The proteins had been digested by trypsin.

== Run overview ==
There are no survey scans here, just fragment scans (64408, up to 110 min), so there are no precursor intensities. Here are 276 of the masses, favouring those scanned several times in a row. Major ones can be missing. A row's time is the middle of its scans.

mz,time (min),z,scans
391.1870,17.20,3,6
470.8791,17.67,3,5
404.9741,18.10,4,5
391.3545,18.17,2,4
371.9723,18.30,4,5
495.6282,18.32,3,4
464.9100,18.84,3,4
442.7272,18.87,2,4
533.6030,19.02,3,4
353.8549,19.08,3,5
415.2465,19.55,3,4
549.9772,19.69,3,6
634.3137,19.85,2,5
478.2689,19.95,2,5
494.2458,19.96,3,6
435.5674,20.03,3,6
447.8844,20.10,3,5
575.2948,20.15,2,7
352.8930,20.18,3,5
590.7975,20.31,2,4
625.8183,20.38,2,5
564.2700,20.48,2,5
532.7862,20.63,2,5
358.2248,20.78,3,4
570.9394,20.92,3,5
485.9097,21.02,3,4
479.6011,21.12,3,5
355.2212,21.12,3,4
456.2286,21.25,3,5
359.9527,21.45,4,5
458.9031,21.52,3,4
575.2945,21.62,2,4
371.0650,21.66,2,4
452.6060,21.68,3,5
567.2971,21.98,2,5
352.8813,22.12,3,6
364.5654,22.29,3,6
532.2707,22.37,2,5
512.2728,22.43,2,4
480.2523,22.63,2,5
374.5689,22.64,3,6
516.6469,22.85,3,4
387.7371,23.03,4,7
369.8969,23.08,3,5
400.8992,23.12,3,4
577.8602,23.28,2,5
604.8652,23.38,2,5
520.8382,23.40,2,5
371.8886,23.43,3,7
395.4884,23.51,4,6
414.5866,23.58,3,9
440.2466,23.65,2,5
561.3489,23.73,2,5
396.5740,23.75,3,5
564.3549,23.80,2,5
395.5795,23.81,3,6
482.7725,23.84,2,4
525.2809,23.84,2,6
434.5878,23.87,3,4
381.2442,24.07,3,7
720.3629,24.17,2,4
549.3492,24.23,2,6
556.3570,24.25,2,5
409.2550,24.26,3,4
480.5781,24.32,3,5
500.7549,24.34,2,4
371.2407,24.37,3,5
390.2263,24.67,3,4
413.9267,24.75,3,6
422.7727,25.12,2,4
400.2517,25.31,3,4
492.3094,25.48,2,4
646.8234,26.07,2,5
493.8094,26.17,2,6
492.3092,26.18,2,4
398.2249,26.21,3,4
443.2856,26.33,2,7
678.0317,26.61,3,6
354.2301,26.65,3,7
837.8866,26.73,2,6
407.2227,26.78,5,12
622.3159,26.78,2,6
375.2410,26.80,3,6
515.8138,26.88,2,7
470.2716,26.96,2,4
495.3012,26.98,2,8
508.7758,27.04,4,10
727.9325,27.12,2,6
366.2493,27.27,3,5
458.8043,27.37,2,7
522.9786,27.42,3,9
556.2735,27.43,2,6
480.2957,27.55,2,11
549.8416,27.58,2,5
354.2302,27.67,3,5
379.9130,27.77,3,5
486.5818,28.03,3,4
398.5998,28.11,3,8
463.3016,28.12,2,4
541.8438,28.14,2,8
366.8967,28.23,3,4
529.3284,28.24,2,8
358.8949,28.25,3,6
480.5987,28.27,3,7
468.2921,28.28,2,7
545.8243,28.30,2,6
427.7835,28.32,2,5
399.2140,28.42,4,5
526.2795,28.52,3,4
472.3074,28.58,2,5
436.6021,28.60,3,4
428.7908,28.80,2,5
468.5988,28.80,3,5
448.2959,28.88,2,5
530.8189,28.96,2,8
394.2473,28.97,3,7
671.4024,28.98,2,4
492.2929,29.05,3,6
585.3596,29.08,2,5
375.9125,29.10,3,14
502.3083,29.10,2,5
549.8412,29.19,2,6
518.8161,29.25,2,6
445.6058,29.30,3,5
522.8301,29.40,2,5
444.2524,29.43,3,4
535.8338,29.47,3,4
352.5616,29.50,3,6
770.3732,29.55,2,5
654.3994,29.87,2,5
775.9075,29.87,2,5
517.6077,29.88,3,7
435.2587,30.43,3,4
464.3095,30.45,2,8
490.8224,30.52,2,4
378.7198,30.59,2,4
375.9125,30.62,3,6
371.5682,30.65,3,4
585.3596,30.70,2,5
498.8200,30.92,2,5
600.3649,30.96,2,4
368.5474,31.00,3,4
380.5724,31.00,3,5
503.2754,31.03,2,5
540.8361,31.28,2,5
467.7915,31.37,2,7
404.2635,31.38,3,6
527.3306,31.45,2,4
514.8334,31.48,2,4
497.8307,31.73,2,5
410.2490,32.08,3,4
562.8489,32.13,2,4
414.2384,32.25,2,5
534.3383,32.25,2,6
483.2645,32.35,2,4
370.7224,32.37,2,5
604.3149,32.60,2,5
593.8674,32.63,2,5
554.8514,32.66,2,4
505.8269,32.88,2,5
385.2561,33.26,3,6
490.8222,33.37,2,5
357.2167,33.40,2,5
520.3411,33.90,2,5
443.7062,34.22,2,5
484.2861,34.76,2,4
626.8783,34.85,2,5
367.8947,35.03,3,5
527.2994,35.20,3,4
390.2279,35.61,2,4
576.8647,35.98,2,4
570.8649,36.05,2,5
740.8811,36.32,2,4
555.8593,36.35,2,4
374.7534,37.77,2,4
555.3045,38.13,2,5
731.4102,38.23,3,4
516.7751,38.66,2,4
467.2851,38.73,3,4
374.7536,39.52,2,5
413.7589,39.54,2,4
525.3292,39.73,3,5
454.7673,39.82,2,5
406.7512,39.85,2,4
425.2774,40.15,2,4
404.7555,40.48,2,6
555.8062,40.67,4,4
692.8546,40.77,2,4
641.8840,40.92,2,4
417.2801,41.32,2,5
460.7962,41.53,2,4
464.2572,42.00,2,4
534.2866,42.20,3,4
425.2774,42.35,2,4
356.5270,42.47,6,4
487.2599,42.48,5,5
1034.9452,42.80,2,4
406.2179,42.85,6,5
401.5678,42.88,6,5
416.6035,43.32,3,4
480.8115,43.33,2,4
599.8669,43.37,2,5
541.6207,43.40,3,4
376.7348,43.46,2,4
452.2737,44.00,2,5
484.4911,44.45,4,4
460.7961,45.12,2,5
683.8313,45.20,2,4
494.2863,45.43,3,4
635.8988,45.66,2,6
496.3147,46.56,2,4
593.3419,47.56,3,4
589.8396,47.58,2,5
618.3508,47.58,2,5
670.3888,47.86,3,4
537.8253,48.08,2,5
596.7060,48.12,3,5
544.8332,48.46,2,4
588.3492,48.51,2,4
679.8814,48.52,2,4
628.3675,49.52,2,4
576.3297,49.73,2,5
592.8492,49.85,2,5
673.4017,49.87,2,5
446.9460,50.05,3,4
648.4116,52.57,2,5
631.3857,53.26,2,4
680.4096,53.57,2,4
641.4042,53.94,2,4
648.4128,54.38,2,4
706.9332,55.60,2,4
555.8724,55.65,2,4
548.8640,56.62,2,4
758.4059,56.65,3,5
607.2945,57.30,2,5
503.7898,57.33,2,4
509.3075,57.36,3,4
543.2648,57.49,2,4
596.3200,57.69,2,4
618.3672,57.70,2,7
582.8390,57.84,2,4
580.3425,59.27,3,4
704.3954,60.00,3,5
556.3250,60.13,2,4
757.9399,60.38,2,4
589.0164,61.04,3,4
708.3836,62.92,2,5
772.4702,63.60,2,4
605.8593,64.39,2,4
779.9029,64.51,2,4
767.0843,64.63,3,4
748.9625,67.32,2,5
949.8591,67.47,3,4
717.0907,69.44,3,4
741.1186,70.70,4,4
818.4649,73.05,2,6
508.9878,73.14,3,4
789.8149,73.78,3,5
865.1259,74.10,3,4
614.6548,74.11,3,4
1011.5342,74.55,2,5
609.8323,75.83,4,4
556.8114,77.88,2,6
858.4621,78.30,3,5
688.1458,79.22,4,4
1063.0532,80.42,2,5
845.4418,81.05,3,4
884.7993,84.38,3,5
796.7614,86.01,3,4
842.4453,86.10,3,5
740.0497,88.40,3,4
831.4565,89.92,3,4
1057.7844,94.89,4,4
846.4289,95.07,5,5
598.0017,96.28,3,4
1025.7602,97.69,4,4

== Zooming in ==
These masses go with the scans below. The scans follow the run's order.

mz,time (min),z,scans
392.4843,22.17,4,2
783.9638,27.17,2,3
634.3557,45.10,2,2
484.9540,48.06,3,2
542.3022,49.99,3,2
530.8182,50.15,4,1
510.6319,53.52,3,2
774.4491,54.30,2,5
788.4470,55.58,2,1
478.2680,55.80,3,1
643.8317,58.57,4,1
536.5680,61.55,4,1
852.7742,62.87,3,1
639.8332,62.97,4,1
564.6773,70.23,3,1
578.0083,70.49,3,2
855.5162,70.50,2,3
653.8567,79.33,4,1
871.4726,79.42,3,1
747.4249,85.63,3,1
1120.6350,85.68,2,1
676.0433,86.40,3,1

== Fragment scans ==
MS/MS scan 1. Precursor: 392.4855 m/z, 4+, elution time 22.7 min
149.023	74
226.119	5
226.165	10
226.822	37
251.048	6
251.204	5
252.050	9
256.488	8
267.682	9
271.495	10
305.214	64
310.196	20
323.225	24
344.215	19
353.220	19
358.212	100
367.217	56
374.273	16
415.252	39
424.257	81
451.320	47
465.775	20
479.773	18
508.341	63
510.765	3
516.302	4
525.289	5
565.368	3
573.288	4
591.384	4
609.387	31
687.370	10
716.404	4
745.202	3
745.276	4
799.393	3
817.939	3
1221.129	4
Best candidate: [TMTpro]-TGRNPQTGK[TMTpro], probability 99%
Ions assigned: 358.212 [b4-H2O^2+], 305.214 [tag ion], 508.341 [y2], 367.217 [b4^2+], 451.320 [y1], 609.387 [y3], 465.775 [y6-H2O^2+], 310.196 [b3^2+], 479.773 [b6^2+], 226.165 [y1^2+], 226.119 [internal PQ], 591.384 [a3], 716.404 [b4-NH3]

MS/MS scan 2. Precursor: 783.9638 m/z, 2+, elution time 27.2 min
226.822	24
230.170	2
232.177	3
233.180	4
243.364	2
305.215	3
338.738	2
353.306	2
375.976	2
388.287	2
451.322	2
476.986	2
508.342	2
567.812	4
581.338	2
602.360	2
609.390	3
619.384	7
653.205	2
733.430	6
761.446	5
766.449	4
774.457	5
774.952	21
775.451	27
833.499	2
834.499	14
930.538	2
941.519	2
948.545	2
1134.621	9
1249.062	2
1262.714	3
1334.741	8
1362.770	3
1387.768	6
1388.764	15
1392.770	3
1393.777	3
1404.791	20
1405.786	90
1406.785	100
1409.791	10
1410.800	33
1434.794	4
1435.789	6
Same neutral mass as scan 1, in a different charge state, but 5 min later. The peaks in common include that scan's y1, y2 and y3.
Best candidate: [TMTpro]-TGRNPQTGK[TMTpro], probability 99%
Ions assigned: 775.451 [parent-NH3^2+], 834.499 [y5], 619.384 [b3], 733.430 [b4], 609.390 [y3], 305.215 [tag ion], 948.545 [y6], 508.342 [y2], 941.519 [b6-NH3], 451.322 [y1], 930.538 [y6-H2O], 581.338 [y8^2+], 602.360 [b3-NH3]

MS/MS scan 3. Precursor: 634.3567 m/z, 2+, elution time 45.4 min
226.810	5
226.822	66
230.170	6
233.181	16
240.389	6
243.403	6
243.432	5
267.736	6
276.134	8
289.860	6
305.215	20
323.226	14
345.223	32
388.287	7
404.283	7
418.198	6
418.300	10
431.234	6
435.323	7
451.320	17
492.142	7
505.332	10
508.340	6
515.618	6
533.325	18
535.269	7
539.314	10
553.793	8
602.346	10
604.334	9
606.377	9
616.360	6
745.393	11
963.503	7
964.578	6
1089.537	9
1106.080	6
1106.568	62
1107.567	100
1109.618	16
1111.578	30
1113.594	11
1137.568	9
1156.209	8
Best candidate: unassigned

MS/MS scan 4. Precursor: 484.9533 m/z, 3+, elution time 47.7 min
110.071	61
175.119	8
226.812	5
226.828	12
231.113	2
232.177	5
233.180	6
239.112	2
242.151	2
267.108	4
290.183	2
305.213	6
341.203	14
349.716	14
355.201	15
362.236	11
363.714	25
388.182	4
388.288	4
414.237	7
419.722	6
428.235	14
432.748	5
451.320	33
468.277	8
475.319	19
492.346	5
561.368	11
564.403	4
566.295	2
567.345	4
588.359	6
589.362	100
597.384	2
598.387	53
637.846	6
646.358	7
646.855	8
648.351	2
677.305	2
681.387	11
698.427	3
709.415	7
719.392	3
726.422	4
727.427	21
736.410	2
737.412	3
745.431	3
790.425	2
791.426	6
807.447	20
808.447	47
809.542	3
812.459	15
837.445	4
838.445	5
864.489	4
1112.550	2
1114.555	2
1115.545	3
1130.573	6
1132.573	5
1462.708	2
Best candidate: [TMTpro]-GLNHEFK[TMTpro], probability 99%
Ions assigned: 589.362 [b3], 110.071 [Imm-H], 598.387 [y2], 451.320 [y1], 363.714 [b4^2+], 727.427 [y3], 475.319 [b2], 355.201 [b4-NH3^2+], 428.235 [b5^2+], 561.368 [a3], 362.236 [b1], 709.415 [y3-H2O], 305.213 [tag ion], 419.722 [b5-NH3^2+], 432.748 [y4^2+], 726.422 [b4], 267.108 [internal HE], 837.445 [b5-H2O], 864.489 [y4], 698.427 [a4], 239.112 [internal HE-CO]

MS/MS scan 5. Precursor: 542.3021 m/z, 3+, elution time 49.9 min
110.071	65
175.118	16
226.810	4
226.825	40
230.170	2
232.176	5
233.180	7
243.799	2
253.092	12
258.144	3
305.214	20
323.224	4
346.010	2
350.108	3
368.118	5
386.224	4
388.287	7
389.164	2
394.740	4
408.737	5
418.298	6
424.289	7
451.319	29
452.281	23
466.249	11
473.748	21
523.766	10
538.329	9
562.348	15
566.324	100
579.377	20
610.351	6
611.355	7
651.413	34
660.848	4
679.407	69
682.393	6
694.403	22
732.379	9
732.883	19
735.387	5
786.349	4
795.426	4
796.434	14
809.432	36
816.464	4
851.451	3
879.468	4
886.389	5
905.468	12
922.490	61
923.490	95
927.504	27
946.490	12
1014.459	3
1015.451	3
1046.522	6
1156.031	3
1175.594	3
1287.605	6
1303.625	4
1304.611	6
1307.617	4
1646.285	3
Best candidate: [TMTpro]-FNIHDDQK[TMTpro], probability 99%
Ions assigned: 566.324 [b2], 679.407 [b3], 110.071 [Imm-H], 809.432 [y4], 651.413 [a3], 451.319 [y1], 452.281 [b1], 694.403 [y3], 473.748 [y5^2+], 579.377 [y2], 305.214 [tag ion], 562.348 [y2-NH3], 253.092 [internal HD], 946.490 [y5], 466.249 [b5^2+], 523.766 [b6^2+], 538.329 [a2], 424.289 [a1], 1046.522 [b6], 408.737 [b4^2+], 368.118 [internal HDD], 816.464 [b4]

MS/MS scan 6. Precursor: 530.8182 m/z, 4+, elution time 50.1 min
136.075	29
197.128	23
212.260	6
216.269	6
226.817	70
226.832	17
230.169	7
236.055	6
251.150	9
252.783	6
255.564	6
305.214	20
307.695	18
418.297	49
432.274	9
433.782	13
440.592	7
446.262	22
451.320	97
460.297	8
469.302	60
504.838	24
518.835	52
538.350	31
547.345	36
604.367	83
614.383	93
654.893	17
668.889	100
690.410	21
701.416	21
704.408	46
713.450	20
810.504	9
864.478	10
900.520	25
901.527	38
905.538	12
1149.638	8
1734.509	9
Best candidate: [TMTpro]-EK[TMTpro]AVGNEAVYK[TMTpro], probability 99%
Ions assigned: 668.889 [b7^2+], 451.320 [y1], 614.383 [y2], 604.367 [b6^2+], 469.302 [b3^2+], 518.835 [b4^2+], 704.408 [b8^2+], 547.345 [b5^2+], 136.075 [Imm-Y], 305.214 [tag ion], 713.450 [y3], 307.695 [y2^2+], 433.782 [b2^2+], 460.297 [b3-H2O^2+]

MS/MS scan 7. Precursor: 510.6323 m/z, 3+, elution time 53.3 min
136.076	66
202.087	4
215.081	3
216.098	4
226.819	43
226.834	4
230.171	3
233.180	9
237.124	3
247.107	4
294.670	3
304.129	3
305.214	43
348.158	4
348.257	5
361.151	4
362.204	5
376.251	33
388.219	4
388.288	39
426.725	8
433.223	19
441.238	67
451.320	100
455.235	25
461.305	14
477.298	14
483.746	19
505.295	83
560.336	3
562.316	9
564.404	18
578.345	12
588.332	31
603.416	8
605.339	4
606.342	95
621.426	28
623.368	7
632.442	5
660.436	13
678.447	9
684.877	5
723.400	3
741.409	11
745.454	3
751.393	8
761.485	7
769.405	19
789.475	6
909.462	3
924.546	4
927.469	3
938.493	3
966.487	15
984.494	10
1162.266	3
Best candidate: [TMTpro]-AETYT[Dehydrated]GGLK[TMTpro], probability 90%
Ions assigned: 451.320 [y1], 606.342 [b3], 505.295 [b2], 136.076 [Imm-Y], 305.214 [tag ion], 376.251 [b1], 588.332 [b3-H2O], 621.426 [y3], 769.405 [b4], 564.404 [y2], 966.487 [b7], 477.298 [a2], 660.436 [y4-H2O], 578.345 [a3], 741.409 [a4], 678.447 [y4], 751.393 [b4-H2O], 603.416 [y3-H2O], 761.485 [y5], 348.257 [a1], 924.546 [y6], 247.107 [internal YT[Dehydrated]], 361.151 [internal YT[Dehydrated]GG], 348.158 [internal TYT[Dehydrated]], 304.129 [internal YT[Dehydrated]G], 909.462 [b6], 938.493 [a7]

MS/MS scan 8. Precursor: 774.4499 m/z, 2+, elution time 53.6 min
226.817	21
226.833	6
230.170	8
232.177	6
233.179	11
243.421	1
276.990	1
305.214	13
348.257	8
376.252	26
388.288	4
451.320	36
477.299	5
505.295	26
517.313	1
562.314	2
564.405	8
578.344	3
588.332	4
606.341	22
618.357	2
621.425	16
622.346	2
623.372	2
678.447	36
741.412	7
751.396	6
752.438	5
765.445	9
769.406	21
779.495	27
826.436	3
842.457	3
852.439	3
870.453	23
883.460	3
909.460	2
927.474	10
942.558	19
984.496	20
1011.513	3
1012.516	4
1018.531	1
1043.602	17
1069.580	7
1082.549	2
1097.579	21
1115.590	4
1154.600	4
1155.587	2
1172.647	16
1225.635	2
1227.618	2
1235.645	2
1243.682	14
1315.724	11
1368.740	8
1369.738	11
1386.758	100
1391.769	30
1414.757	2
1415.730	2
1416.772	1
Compared with scan 7, the neutral mass is about 18.01 Da heavier. Recurring here: that scan's b1, b2, b3, b4, y1, y2, y3 and y4. Shifted by that mass: scan 7's b6 to 927.474, b7 to 984.496, y5 to 779.495, y6 to 942.558.
Best candidate: [TMTpro]-AETYTGGLK[TMTpro], probability 99%
Ions assigned: 451.320 [y1], 678.447 [y4], 779.495 [y5], 376.252 [b1], 505.295 [b2], 870.453 [b5], 606.341 [b3], 1097.579 [b8], 769.406 [b4], 984.496 [b7], 942.558 [y6], 1043.602 [y7], 1172.647 [y8], 621.425 [y3], 305.214 [tag ion], 927.474 [b6], 765.445 [parent-H2O^2+], 564.405 [y2], 348.257 [a1], 741.412 [a4], 1069.580 [a8], 751.396 [b4-H2O], 477.299 [a2], 588.332 [b3-H2O], 842.457 [a5], 852.439 [b5-H2O], 578.344 [a3], 909.460 [b6-H2O]

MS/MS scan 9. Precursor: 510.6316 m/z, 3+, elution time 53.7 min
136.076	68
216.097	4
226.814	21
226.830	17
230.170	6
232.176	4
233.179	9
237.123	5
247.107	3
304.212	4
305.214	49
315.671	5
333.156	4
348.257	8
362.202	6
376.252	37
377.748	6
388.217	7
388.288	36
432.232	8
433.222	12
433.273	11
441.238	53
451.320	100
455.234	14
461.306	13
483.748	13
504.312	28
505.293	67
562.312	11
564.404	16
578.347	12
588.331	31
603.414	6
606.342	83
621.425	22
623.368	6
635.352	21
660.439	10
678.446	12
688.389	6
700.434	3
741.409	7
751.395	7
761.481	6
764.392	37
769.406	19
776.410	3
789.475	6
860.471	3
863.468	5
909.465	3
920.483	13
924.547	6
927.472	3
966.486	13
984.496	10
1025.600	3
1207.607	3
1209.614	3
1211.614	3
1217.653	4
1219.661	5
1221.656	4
The same precursor as scan 7 and at about the same time. Recurring here: scan 7's b6, b7, y1, y2, y3, y4, y5 and y6.
Best candidate: [TMTpro]-AETYT[Dehydrated]GGLK[TMTpro], probability 90%
Ions assigned: 451.320 [y1], 606.342 [b3], 136.076 [Imm-Y], 505.293 [b2], 305.214 [tag ion], 376.252 [b1], 588.331 [b3-H2O], 621.425 [y3], 769.406 [b4], 564.404 [y2], 966.486 [b7], 578.347 [a3], 678.446 [y4], 660.439 [y4-H2O], 348.257 [a1], 741.409 [a4], 751.395 [b4-H2O], 761.481 [y5], 603.414 [y3-H2O], 924.547 [y6], 247.107 [internal YT[Dehydrated]], 909.465 [b6], 1025.600 [y7]

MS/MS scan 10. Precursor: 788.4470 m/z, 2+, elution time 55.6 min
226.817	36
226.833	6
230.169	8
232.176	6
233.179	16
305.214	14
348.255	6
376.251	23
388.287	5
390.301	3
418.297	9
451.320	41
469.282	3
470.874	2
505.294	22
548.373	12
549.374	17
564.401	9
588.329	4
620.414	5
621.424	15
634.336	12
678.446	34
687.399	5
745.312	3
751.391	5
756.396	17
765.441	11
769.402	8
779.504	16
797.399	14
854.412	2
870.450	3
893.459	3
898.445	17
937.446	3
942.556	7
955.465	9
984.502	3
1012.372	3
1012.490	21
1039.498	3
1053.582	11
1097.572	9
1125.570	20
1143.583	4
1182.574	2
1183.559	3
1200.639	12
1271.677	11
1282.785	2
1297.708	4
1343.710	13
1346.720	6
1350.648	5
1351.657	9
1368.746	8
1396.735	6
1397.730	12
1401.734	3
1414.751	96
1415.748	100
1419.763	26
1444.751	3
Against scan 8, the neutral mass is about 27.99 Da heavier. The peaks in common include that scan's b1, b2, y1, y2, y3, y4 and y6. Moved by the same mass: that scan's b3 to 634.336, b4 to 797.399, b5 to 898.445, b6 to 955.465, b7 to 1012.490.
Best candidate: [TMTpro]-AET[Formyl]YTGGLK[TMTpro], probability 90%
Ions assigned: 451.320 [y1], 678.446 [y4], 376.251 [b1], 505.294 [b2], 1012.490 [b7], 1125.570 [b8], 898.445 [b5], 621.424 [y3], 305.214 [tag ion], 797.399 [b4], 1200.639 [y8], 634.336 [b3], 1053.582 [y7-H2O], 955.465 [b6], 564.401 [y2], 1097.572 [a8], 769.402 [a4], 942.556 [y6], 348.255 [a1], 870.450 [a5]

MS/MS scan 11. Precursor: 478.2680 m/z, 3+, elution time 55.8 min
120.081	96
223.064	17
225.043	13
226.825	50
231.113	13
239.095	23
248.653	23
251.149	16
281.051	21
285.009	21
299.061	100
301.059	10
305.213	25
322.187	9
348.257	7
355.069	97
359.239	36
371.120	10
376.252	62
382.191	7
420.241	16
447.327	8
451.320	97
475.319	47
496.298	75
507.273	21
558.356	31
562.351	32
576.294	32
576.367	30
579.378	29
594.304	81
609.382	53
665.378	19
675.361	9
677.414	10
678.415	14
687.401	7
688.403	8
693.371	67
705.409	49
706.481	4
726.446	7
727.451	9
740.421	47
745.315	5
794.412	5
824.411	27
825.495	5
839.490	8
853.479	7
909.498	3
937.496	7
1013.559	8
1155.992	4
Best candidate: [TMTpro]-DSSVMLHLAR, probability 99%
Ions assigned: 594.304 [b3], 496.298 [y4], 693.371 [b4], 609.382 [y5], 740.421 [y6], 359.239 [y3], 576.294 [b3-H2O], 824.411 [b5], 305.213 [tag ion], 248.653 [y4^2+], 507.273 [b2], 665.378 [a4], 420.241 [b1], 675.361 [b4-H2O], 322.187 [internal HLA], 1013.559 [y9], 839.490 [y7], 382.191 [internal MLH], 937.496 [b6], 909.498 [y8-NH3]

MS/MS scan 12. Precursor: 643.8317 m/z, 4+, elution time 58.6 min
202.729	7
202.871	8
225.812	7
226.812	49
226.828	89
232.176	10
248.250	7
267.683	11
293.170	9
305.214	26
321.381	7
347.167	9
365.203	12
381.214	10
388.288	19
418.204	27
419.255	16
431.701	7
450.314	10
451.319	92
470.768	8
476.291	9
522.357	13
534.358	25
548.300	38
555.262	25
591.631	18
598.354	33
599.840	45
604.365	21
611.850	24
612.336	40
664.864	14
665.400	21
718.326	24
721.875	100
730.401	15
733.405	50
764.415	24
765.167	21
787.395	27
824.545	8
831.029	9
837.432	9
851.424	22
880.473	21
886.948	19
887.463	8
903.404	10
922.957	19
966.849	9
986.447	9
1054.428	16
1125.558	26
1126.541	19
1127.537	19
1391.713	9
Best candidate: [TMTpro]-NEMSK[TMTpro]EDMQAAMM[Oxidation]K[TMTpro], probability 95%
Ions assigned: 721.875 [b7^2+], 451.319 [y1], 599.840 [b5^2+], 548.300 [b2], 598.354 [y2], 787.395 [b8^2+], 305.214 [tag ion], 534.358 [y2-CH4SO], 764.415 [internal SK[TMTpro]ED], 851.424 [b9^2+], 665.400 [y3-CH4SO], 886.948 [b10^2+], 419.255 [b1], 365.203 [y3^2+]

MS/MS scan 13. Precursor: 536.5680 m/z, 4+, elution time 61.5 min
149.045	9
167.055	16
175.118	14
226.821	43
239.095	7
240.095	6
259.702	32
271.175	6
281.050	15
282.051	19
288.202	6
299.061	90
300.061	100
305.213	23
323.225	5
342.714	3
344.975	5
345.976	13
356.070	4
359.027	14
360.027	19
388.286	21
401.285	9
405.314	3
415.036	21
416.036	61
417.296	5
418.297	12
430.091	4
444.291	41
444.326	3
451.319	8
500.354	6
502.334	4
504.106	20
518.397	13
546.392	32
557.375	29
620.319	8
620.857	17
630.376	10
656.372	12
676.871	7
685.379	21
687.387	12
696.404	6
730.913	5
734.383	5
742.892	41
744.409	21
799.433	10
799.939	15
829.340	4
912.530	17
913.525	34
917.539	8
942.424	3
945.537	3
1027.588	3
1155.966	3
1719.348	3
Best candidate: K[TMTpro]LLDEGRAGENVGVLLR, probability 99%
Ions assigned: 742.892 [y14^2+], 546.392 [b2], 557.375 [y5], 305.213 [tag ion], 744.409 [b11^2+], 685.379 [y13^2+], 620.857 [y12^2+], 799.939 [y15^2+ iso1], 175.118 [y1], 518.397 [a2], 687.387 [b10^2+], 799.433 [y15^2+], 401.285 [y3], 676.871 [y13-NH3^2+], 500.354 [y4], 288.202 [y2], 271.175 [y2-NH3], 734.383 [y14-NH3^2+], 405.314 [a1], 1027.588 [y10]

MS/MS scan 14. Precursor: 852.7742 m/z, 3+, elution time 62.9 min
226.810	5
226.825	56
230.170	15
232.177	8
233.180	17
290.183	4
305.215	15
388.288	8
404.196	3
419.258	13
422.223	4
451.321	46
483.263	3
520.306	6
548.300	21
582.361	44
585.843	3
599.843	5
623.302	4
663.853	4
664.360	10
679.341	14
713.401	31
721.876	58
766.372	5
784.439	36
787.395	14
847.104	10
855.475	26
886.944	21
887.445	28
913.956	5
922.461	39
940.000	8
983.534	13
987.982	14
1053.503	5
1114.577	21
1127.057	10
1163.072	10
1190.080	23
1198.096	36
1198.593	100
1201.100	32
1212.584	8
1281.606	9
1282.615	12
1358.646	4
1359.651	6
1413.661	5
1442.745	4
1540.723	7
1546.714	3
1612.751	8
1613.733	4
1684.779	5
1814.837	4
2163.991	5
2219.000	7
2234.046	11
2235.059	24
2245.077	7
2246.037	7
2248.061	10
Against scan 12, this peptide measures about 16.00 Da lighter. Shared peaks include that scan's b1, b2, b5^2+, b7^2+, b8^2+, b10^2+ and y1. Shifted by that mass: that scan's y2 to 582.361.
Best candidate: [TMTpro]-NEMSK[TMTpro]EDMQAAMMK[TMTpro], probability 99%
Ions assigned: 721.876 [b7^2+], 451.321 [y1], 582.361 [y2], 922.461 [b11^2+], 784.439 [y4], 713.401 [y3], 887.445 [b10^2+ iso1], 855.475 [y5], 886.944 [b10^2+], 1114.577 [y7], 548.300 [b2], 305.215 [tag ion], 987.982 [b12^2+], 679.341 [b3], 787.395 [b8^2+], 983.534 [y6], 419.258 [b1], 847.104 [parent-NH3^3+], 664.360 [b6^2+], 1212.584 [y8-NH3], 1359.651 [y9 iso1], 520.306 [a2], 599.843 [b5^2+], 766.372 [b4], 913.956 [b11-NH3^2+], 1053.503 [b13^2+], 1442.745 [b7], 1358.646 [y9]

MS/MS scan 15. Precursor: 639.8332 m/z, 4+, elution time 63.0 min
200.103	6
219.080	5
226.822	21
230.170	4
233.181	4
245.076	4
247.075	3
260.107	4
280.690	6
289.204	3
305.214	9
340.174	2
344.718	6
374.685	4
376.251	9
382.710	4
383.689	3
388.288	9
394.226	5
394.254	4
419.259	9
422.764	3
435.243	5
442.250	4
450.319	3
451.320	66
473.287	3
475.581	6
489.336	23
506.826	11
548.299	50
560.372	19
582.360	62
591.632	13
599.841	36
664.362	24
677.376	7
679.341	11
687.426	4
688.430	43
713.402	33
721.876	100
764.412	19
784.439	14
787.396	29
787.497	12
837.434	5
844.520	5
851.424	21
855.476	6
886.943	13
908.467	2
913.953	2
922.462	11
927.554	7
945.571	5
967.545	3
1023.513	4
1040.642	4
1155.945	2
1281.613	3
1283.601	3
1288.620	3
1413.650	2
The same neutral mass as scan 14, in a different charge state and at about the same time. Recurring here: that scan's b8^2+, b10^2+, b11^2+, y1, y2, y3, y4 and y5.
Best candidate: [TMTpro]-NEMSK[TMTpro]EDMQAAMMK[TMTpro], probability 99%
Ions assigned: 721.876 [b7^2+], 451.320 [y1], 582.360 [y2], 548.299 [b2], 599.841 [b5^2+], 713.402 [y3], 787.396 [b8^2+], 664.362 [b6^2+], 851.424 [b9^2+], 764.412 [internal SK[TMTpro]ED], 784.439 [y4], 886.943 [b10^2+], 922.462 [b11^2+], 679.341 [b3], 419.259 [b1], 305.214 [tag ion], 677.376 [internal K[TMTpro]ED], 855.476 [y5], 200.103 [internal QA], 219.080 [internal MS], 245.076 [internal ED], 260.107 [internal MQ], 247.075 [internal DM], 913.953 [b11-NH3^2+]

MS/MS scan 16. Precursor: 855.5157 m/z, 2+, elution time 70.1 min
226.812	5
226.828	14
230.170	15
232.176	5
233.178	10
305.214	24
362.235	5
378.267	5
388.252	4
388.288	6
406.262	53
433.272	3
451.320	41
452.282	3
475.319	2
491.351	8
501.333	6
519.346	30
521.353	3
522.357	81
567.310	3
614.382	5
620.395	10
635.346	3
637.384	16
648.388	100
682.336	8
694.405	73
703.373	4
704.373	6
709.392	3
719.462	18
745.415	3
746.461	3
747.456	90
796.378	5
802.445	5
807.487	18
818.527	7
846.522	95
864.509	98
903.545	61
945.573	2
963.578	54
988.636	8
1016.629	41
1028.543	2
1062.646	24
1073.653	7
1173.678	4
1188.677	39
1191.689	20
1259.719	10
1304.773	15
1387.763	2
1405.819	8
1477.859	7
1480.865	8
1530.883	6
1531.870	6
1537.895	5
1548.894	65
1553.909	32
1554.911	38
Best candidate: [TMTpro]-TIEVVGIGDAK[TMTpro], probability 99%
Ions assigned: 648.388 [b3], 864.509 [y6], 846.522 [b5], 747.456 [b4], 522.357 [y2], 694.405 [y4], 903.545 [b6], 963.578 [y7], 406.262 [b1], 451.320 [y1], 1016.629 [b7], 1188.677 [b9], 519.346 [b2], 1062.646 [y8], 305.214 [tag ion], 1191.689 [y9], 719.462 [a4], 807.487 [y5], 637.384 [y3], 1304.773 [y10], 1259.719 [b10], 620.395 [a3], 988.636 [a7], 491.351 [a2], 1073.653 [b8], 818.527 [a5], 501.333 [b2-H2O], 378.267 [a1], 1173.678 [y9-H2O], 945.573 [y7-H2O]

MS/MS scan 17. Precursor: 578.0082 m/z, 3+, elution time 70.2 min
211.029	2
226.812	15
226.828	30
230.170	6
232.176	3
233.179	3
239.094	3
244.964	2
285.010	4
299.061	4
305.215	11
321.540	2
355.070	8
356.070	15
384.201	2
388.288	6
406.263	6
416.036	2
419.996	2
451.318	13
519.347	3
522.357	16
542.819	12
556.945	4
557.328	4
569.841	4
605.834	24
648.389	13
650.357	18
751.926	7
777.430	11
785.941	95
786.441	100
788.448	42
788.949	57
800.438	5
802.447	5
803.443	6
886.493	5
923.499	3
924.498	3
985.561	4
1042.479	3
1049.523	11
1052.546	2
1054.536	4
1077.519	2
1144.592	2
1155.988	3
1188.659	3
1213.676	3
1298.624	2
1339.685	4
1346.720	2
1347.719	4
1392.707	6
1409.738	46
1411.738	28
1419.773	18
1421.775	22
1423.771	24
Best candidate: [TMTpro]-TIEVVGIGDAK[TMTpro] with a sodium ion in place of a proton (+21.982 Da); the site is not settled, probability 40%; something else, probability 60%
Ions assigned: 522.357 [y2], 451.318 [y1], 648.389 [b3], 542.819 [y8^2+], 305.215 [tag ion], 406.263 [b1], 886.493 [y6], 985.561 [y7], 1213.676 [y9], 519.347 [b2]

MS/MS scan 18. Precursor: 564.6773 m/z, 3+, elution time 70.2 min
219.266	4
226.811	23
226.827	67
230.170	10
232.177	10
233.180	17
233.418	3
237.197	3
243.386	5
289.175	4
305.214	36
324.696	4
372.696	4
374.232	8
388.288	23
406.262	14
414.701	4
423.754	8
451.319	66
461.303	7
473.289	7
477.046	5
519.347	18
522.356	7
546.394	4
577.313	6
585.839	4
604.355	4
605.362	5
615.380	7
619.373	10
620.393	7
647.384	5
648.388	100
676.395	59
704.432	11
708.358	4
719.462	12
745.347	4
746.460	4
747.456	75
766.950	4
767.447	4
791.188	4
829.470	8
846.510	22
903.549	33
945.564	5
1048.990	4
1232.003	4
Compared with scan 16, this peptide measures about 18.01 Da lighter. Shared peaks include scan 16's b1, b2, b3, b4, b6, y1 and y2. Moved by the same mass: scan 16's y3 to 619.373, y4 to 676.395, y7 to 945.564.
Best candidate: [TMTpro]-TIEVVGIGD[Dehydrated]AK[TMTpro], probability 90%
Ions assigned: 648.388 [b3], 747.456 [b4], 451.319 [y1], 676.395 [y4], 305.214 [tag ion], 903.549 [b6], 846.510 [parent^2+], 519.347 [b2], 406.262 [b1], 719.462 [a4], 619.373 [y3], 423.754 [y6^2+], 829.470 [y6-NH3], 522.356 [y2], 473.289 [y7^2+], 620.393 [a3], 945.564 [y7]

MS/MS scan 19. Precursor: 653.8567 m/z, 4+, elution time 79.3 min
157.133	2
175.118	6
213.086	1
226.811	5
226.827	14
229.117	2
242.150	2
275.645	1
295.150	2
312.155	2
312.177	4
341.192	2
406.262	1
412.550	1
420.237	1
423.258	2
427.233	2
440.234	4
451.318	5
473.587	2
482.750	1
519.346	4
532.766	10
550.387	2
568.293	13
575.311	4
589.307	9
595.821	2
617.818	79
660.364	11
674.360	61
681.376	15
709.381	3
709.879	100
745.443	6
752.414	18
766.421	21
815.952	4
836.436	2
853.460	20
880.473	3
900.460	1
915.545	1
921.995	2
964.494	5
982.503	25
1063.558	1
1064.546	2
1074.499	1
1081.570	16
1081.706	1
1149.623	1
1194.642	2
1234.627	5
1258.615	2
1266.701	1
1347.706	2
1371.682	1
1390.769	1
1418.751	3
Best candidate: [TMTpro]-DRESGGTGLGLAIVETAIQQHR, probability 99%
Ions assigned: 709.879 [b12^2+], 617.818 [b10^2+], 674.360 [b11^2+], 982.503 [y8], 766.421 [b13^2+], 853.460 [y7], 752.414 [y6], 1081.570 [y9], 681.376 [y5], 568.293 [y4], 532.766 [b8^2+], 589.307 [b9^2+], 175.118 [y1], 1234.627 [b10], 964.494 [y8-H2O], 815.952 [b14^2+], 312.177 [y2], 440.234 [y3], 880.473 [b15^2+], 1418.751 [b12], 836.436 [y7-NH3], 341.192 [y5^2+], 229.117 [internal VE], 1347.706 [b11], 921.995 [b16-H2O^2+], 295.150 [y2-NH3], 427.233 [y7^2+], 242.150 [internal IQ], 482.750 [y8-H2O^2+], 1063.558 [y9-H2O], 420.237 [b1]

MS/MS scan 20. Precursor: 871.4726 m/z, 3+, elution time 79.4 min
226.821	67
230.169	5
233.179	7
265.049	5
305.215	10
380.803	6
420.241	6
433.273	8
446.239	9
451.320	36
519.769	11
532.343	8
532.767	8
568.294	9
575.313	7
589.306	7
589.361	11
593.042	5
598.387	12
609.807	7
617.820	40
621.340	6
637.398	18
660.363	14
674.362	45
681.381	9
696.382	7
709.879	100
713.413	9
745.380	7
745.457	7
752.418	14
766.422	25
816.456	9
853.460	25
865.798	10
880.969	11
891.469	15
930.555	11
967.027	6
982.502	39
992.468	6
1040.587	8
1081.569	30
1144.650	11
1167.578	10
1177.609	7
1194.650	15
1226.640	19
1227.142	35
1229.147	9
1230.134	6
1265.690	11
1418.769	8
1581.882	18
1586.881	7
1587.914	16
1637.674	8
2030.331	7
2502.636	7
The same neutral mass as scan 19, at another charge and at about the same time. Recurring here: that scan's b12^2+, b13^2+, y4, y5, y6, y7, y8 and y9.
Best candidate: [TMTpro]-DRESGGTGLGLAIVETAIQQHR, probability 99%
Ions assigned: 709.879 [b12^2+], 674.362 [b11^2+], 617.820 [b10^2+], 982.502 [y8], 1081.569 [y9], 766.422 [b13^2+], 853.460 [y7], 1194.650 [y10], 752.418 [y6], 1265.690 [y11], 305.215 [tag ion], 865.798 [parent-NH3^3+], 568.294 [y4], 681.381 [y5], 532.767 [b8^2+], 1177.609 [b9], 589.306 [b9^2+], 420.241 [b1]

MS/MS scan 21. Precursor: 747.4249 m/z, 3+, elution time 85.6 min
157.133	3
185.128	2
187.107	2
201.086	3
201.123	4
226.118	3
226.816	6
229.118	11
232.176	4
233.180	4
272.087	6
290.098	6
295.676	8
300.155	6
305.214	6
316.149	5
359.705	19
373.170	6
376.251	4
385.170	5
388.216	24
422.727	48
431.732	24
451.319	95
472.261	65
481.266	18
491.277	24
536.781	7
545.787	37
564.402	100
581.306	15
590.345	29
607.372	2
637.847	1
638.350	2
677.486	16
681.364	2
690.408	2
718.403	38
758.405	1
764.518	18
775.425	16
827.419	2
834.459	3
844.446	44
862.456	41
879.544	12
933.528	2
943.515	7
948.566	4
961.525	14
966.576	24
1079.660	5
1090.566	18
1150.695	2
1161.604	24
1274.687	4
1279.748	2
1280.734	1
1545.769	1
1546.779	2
Best candidate: [TMTpro]-ADVQGSVEAISDSLLK[TMTpro], probability 99%
Ions assigned: 564.402 [y2], 451.319 [y1], 844.446 [b6-H2O], 862.456 [b6], 718.403 [b4], 590.345 [b3], 966.576 [y6], 491.277 [b2], 1161.604 [b9], 1090.566 [b8], 764.518 [y4], 775.425 [b5], 677.486 [y3], 961.525 [b7], 879.544 [y5], 229.118 [internal VE], 943.515 [b7-H2O], 373.170 [internal GSVE], 300.155 [internal VEA], 290.098 [internal SDS], 272.087 [internal SDS-H2O], 305.214 [tag ion], 316.149 [internal SVE], 1079.660 [y7], 948.566 [y6-H2O], 201.123 [internal IS], 1274.687 [b10], 376.251 [b1], 201.086 [internal EA], 834.459 [a6], 157.133 [internal AI-CO], 1150.695 [y8], 933.528 [a7], 187.107 [internal SV], 1279.748 [y9], 1546.779 [b13-H2O iso1], 185.128 [internal AI], 690.408 [a4], 1545.769 [b13-H2O], 758.405 [b5-NH3]

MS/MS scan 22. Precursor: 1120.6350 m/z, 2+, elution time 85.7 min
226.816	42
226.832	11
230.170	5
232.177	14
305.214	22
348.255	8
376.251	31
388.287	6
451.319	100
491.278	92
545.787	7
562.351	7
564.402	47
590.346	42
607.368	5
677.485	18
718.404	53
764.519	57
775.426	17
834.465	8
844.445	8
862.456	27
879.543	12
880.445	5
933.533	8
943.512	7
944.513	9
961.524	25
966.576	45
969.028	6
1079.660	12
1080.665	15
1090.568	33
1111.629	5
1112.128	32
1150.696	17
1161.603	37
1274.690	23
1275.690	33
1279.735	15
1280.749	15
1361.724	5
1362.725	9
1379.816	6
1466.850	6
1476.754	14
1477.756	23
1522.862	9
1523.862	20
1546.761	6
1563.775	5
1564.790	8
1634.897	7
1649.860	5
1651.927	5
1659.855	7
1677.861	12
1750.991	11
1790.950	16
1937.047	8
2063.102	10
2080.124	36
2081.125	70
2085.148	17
Same neutral mass as scan 21, in a different charge state and at about the same time. Recurring here: scan 21's y2, y3, y4, y5, y6, y7, y8 and y9.
Best candidate: [TMTpro]-ADVQGSVEAISDSLLK[TMTpro], probability 99%
Ions assigned: 451.319 [y1], 491.278 [b2], 764.519 [y4], 718.404 [b4], 564.402 [y2], 966.576 [y6], 590.346 [b3], 1161.603 [b9], 1090.568 [b8], 1275.690 [b10 iso1], 1112.128 [parent-NH3^2+], 376.251 [b1], 862.456 [b6], 961.524 [b7], 1477.756 [b12 iso1], 1274.690 [b10], 305.214 [tag ion], 677.485 [y3], 775.426 [b5], 1150.696 [y8], 1280.749 [y9 iso1], 1080.665 [y7 iso1], 1279.735 [y9], 1476.754 [b12], 1079.660 [y7], 879.543 [y5], 1522.862 [y12], 933.533 [a7], 834.465 [a6], 1564.790 [b13 iso1], 844.445 [b6-H2O], 348.255 [a1], 562.351 [a3], 943.512 [b7-H2O], 1546.761 [b13-NH3], 1111.629 [parent-H2O^2+], 1361.724 [b11], 1563.775 [b13]

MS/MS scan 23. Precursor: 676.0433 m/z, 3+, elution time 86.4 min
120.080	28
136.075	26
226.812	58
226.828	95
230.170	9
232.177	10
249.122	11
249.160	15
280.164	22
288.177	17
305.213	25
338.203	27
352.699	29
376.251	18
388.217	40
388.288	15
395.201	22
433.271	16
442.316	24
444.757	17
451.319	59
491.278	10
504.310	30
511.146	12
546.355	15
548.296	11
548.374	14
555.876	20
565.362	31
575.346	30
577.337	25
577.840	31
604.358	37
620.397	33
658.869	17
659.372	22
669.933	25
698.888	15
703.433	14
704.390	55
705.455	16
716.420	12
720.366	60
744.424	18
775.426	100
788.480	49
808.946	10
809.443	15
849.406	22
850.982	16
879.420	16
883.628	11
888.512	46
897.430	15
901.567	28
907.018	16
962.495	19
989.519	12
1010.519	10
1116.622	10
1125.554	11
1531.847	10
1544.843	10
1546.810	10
Best candidate: [TMTpro]-QIEILYIEPIDGYR, probability 99%
Ions assigned: 720.366 [y6], 788.480 [b4], 901.567 [b5], 136.075 [Imm-Y], 305.213 [tag ion], 395.201 [y3], 849.406 [y7], 962.495 [y8], 433.271 [b1], 546.355 [b2], 1125.554 [y9]

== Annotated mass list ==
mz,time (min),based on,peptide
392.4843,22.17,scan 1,[TMTpro]-TGRNPQTGK[TMTpro]
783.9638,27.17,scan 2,[TMTpro]-TGRNPQTGK[TMTpro]
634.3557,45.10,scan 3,not assigned
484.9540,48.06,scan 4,[TMTpro]-GLNHEFK[TMTpro]
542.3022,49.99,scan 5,[TMTpro]-FNIHDDQK[TMTpro]
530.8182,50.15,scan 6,[TMTpro]-EK[TMTpro]AVGNEAVYK[TMTpro]
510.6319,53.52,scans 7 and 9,[TMTpro]-AETYT[Dehydrated]GGLK[TMTpro]
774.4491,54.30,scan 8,[TMTpro]-AETYTGGLK[TMTpro]
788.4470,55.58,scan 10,[TMTpro]-AET[Formyl]YTGGLK[TMTpro]
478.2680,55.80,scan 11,[TMTpro]-DSSVMLHLAR
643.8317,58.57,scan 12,[TMTpro]-NEMSK[TMTpro]EDMQAAMM[Oxidation]K[TMTpro]
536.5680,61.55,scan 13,K[TMTpro]LLDEGRAGENVGVLLR
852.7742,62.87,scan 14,[TMTpro]-NEMSK[TMTpro]EDMQAAMMK[TMTpro]
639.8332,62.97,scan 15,[TMTpro]-NEMSK[TMTpro]EDMQAAMMK[TMTpro]
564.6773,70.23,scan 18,[TMTpro]-TIEVVGIGD[Dehydrated]AK[TMTpro]
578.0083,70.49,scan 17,"[TMTpro]-TIEVVGIGDAK[TMTpro] plus a sodium ion in place of a proton (+21.982 Da), site not determined (only a guess)"
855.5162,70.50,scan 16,[TMTpro]-TIEVVGIGDAK[TMTpro]
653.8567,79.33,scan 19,[TMTpro]-DRESGGTGLGLAIVETAIQQHR
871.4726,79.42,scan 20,[TMTpro]-DRESGGTGLGLAIVETAIQQHR
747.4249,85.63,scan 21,[TMTpro]-ADVQGSVEAISDSLLK[TMTpro]
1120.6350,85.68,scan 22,[TMTpro]-ADVQGSVEAISDSLLK[TMTpro]
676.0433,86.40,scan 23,[TMTpro]-QIEILYIEPIDGYR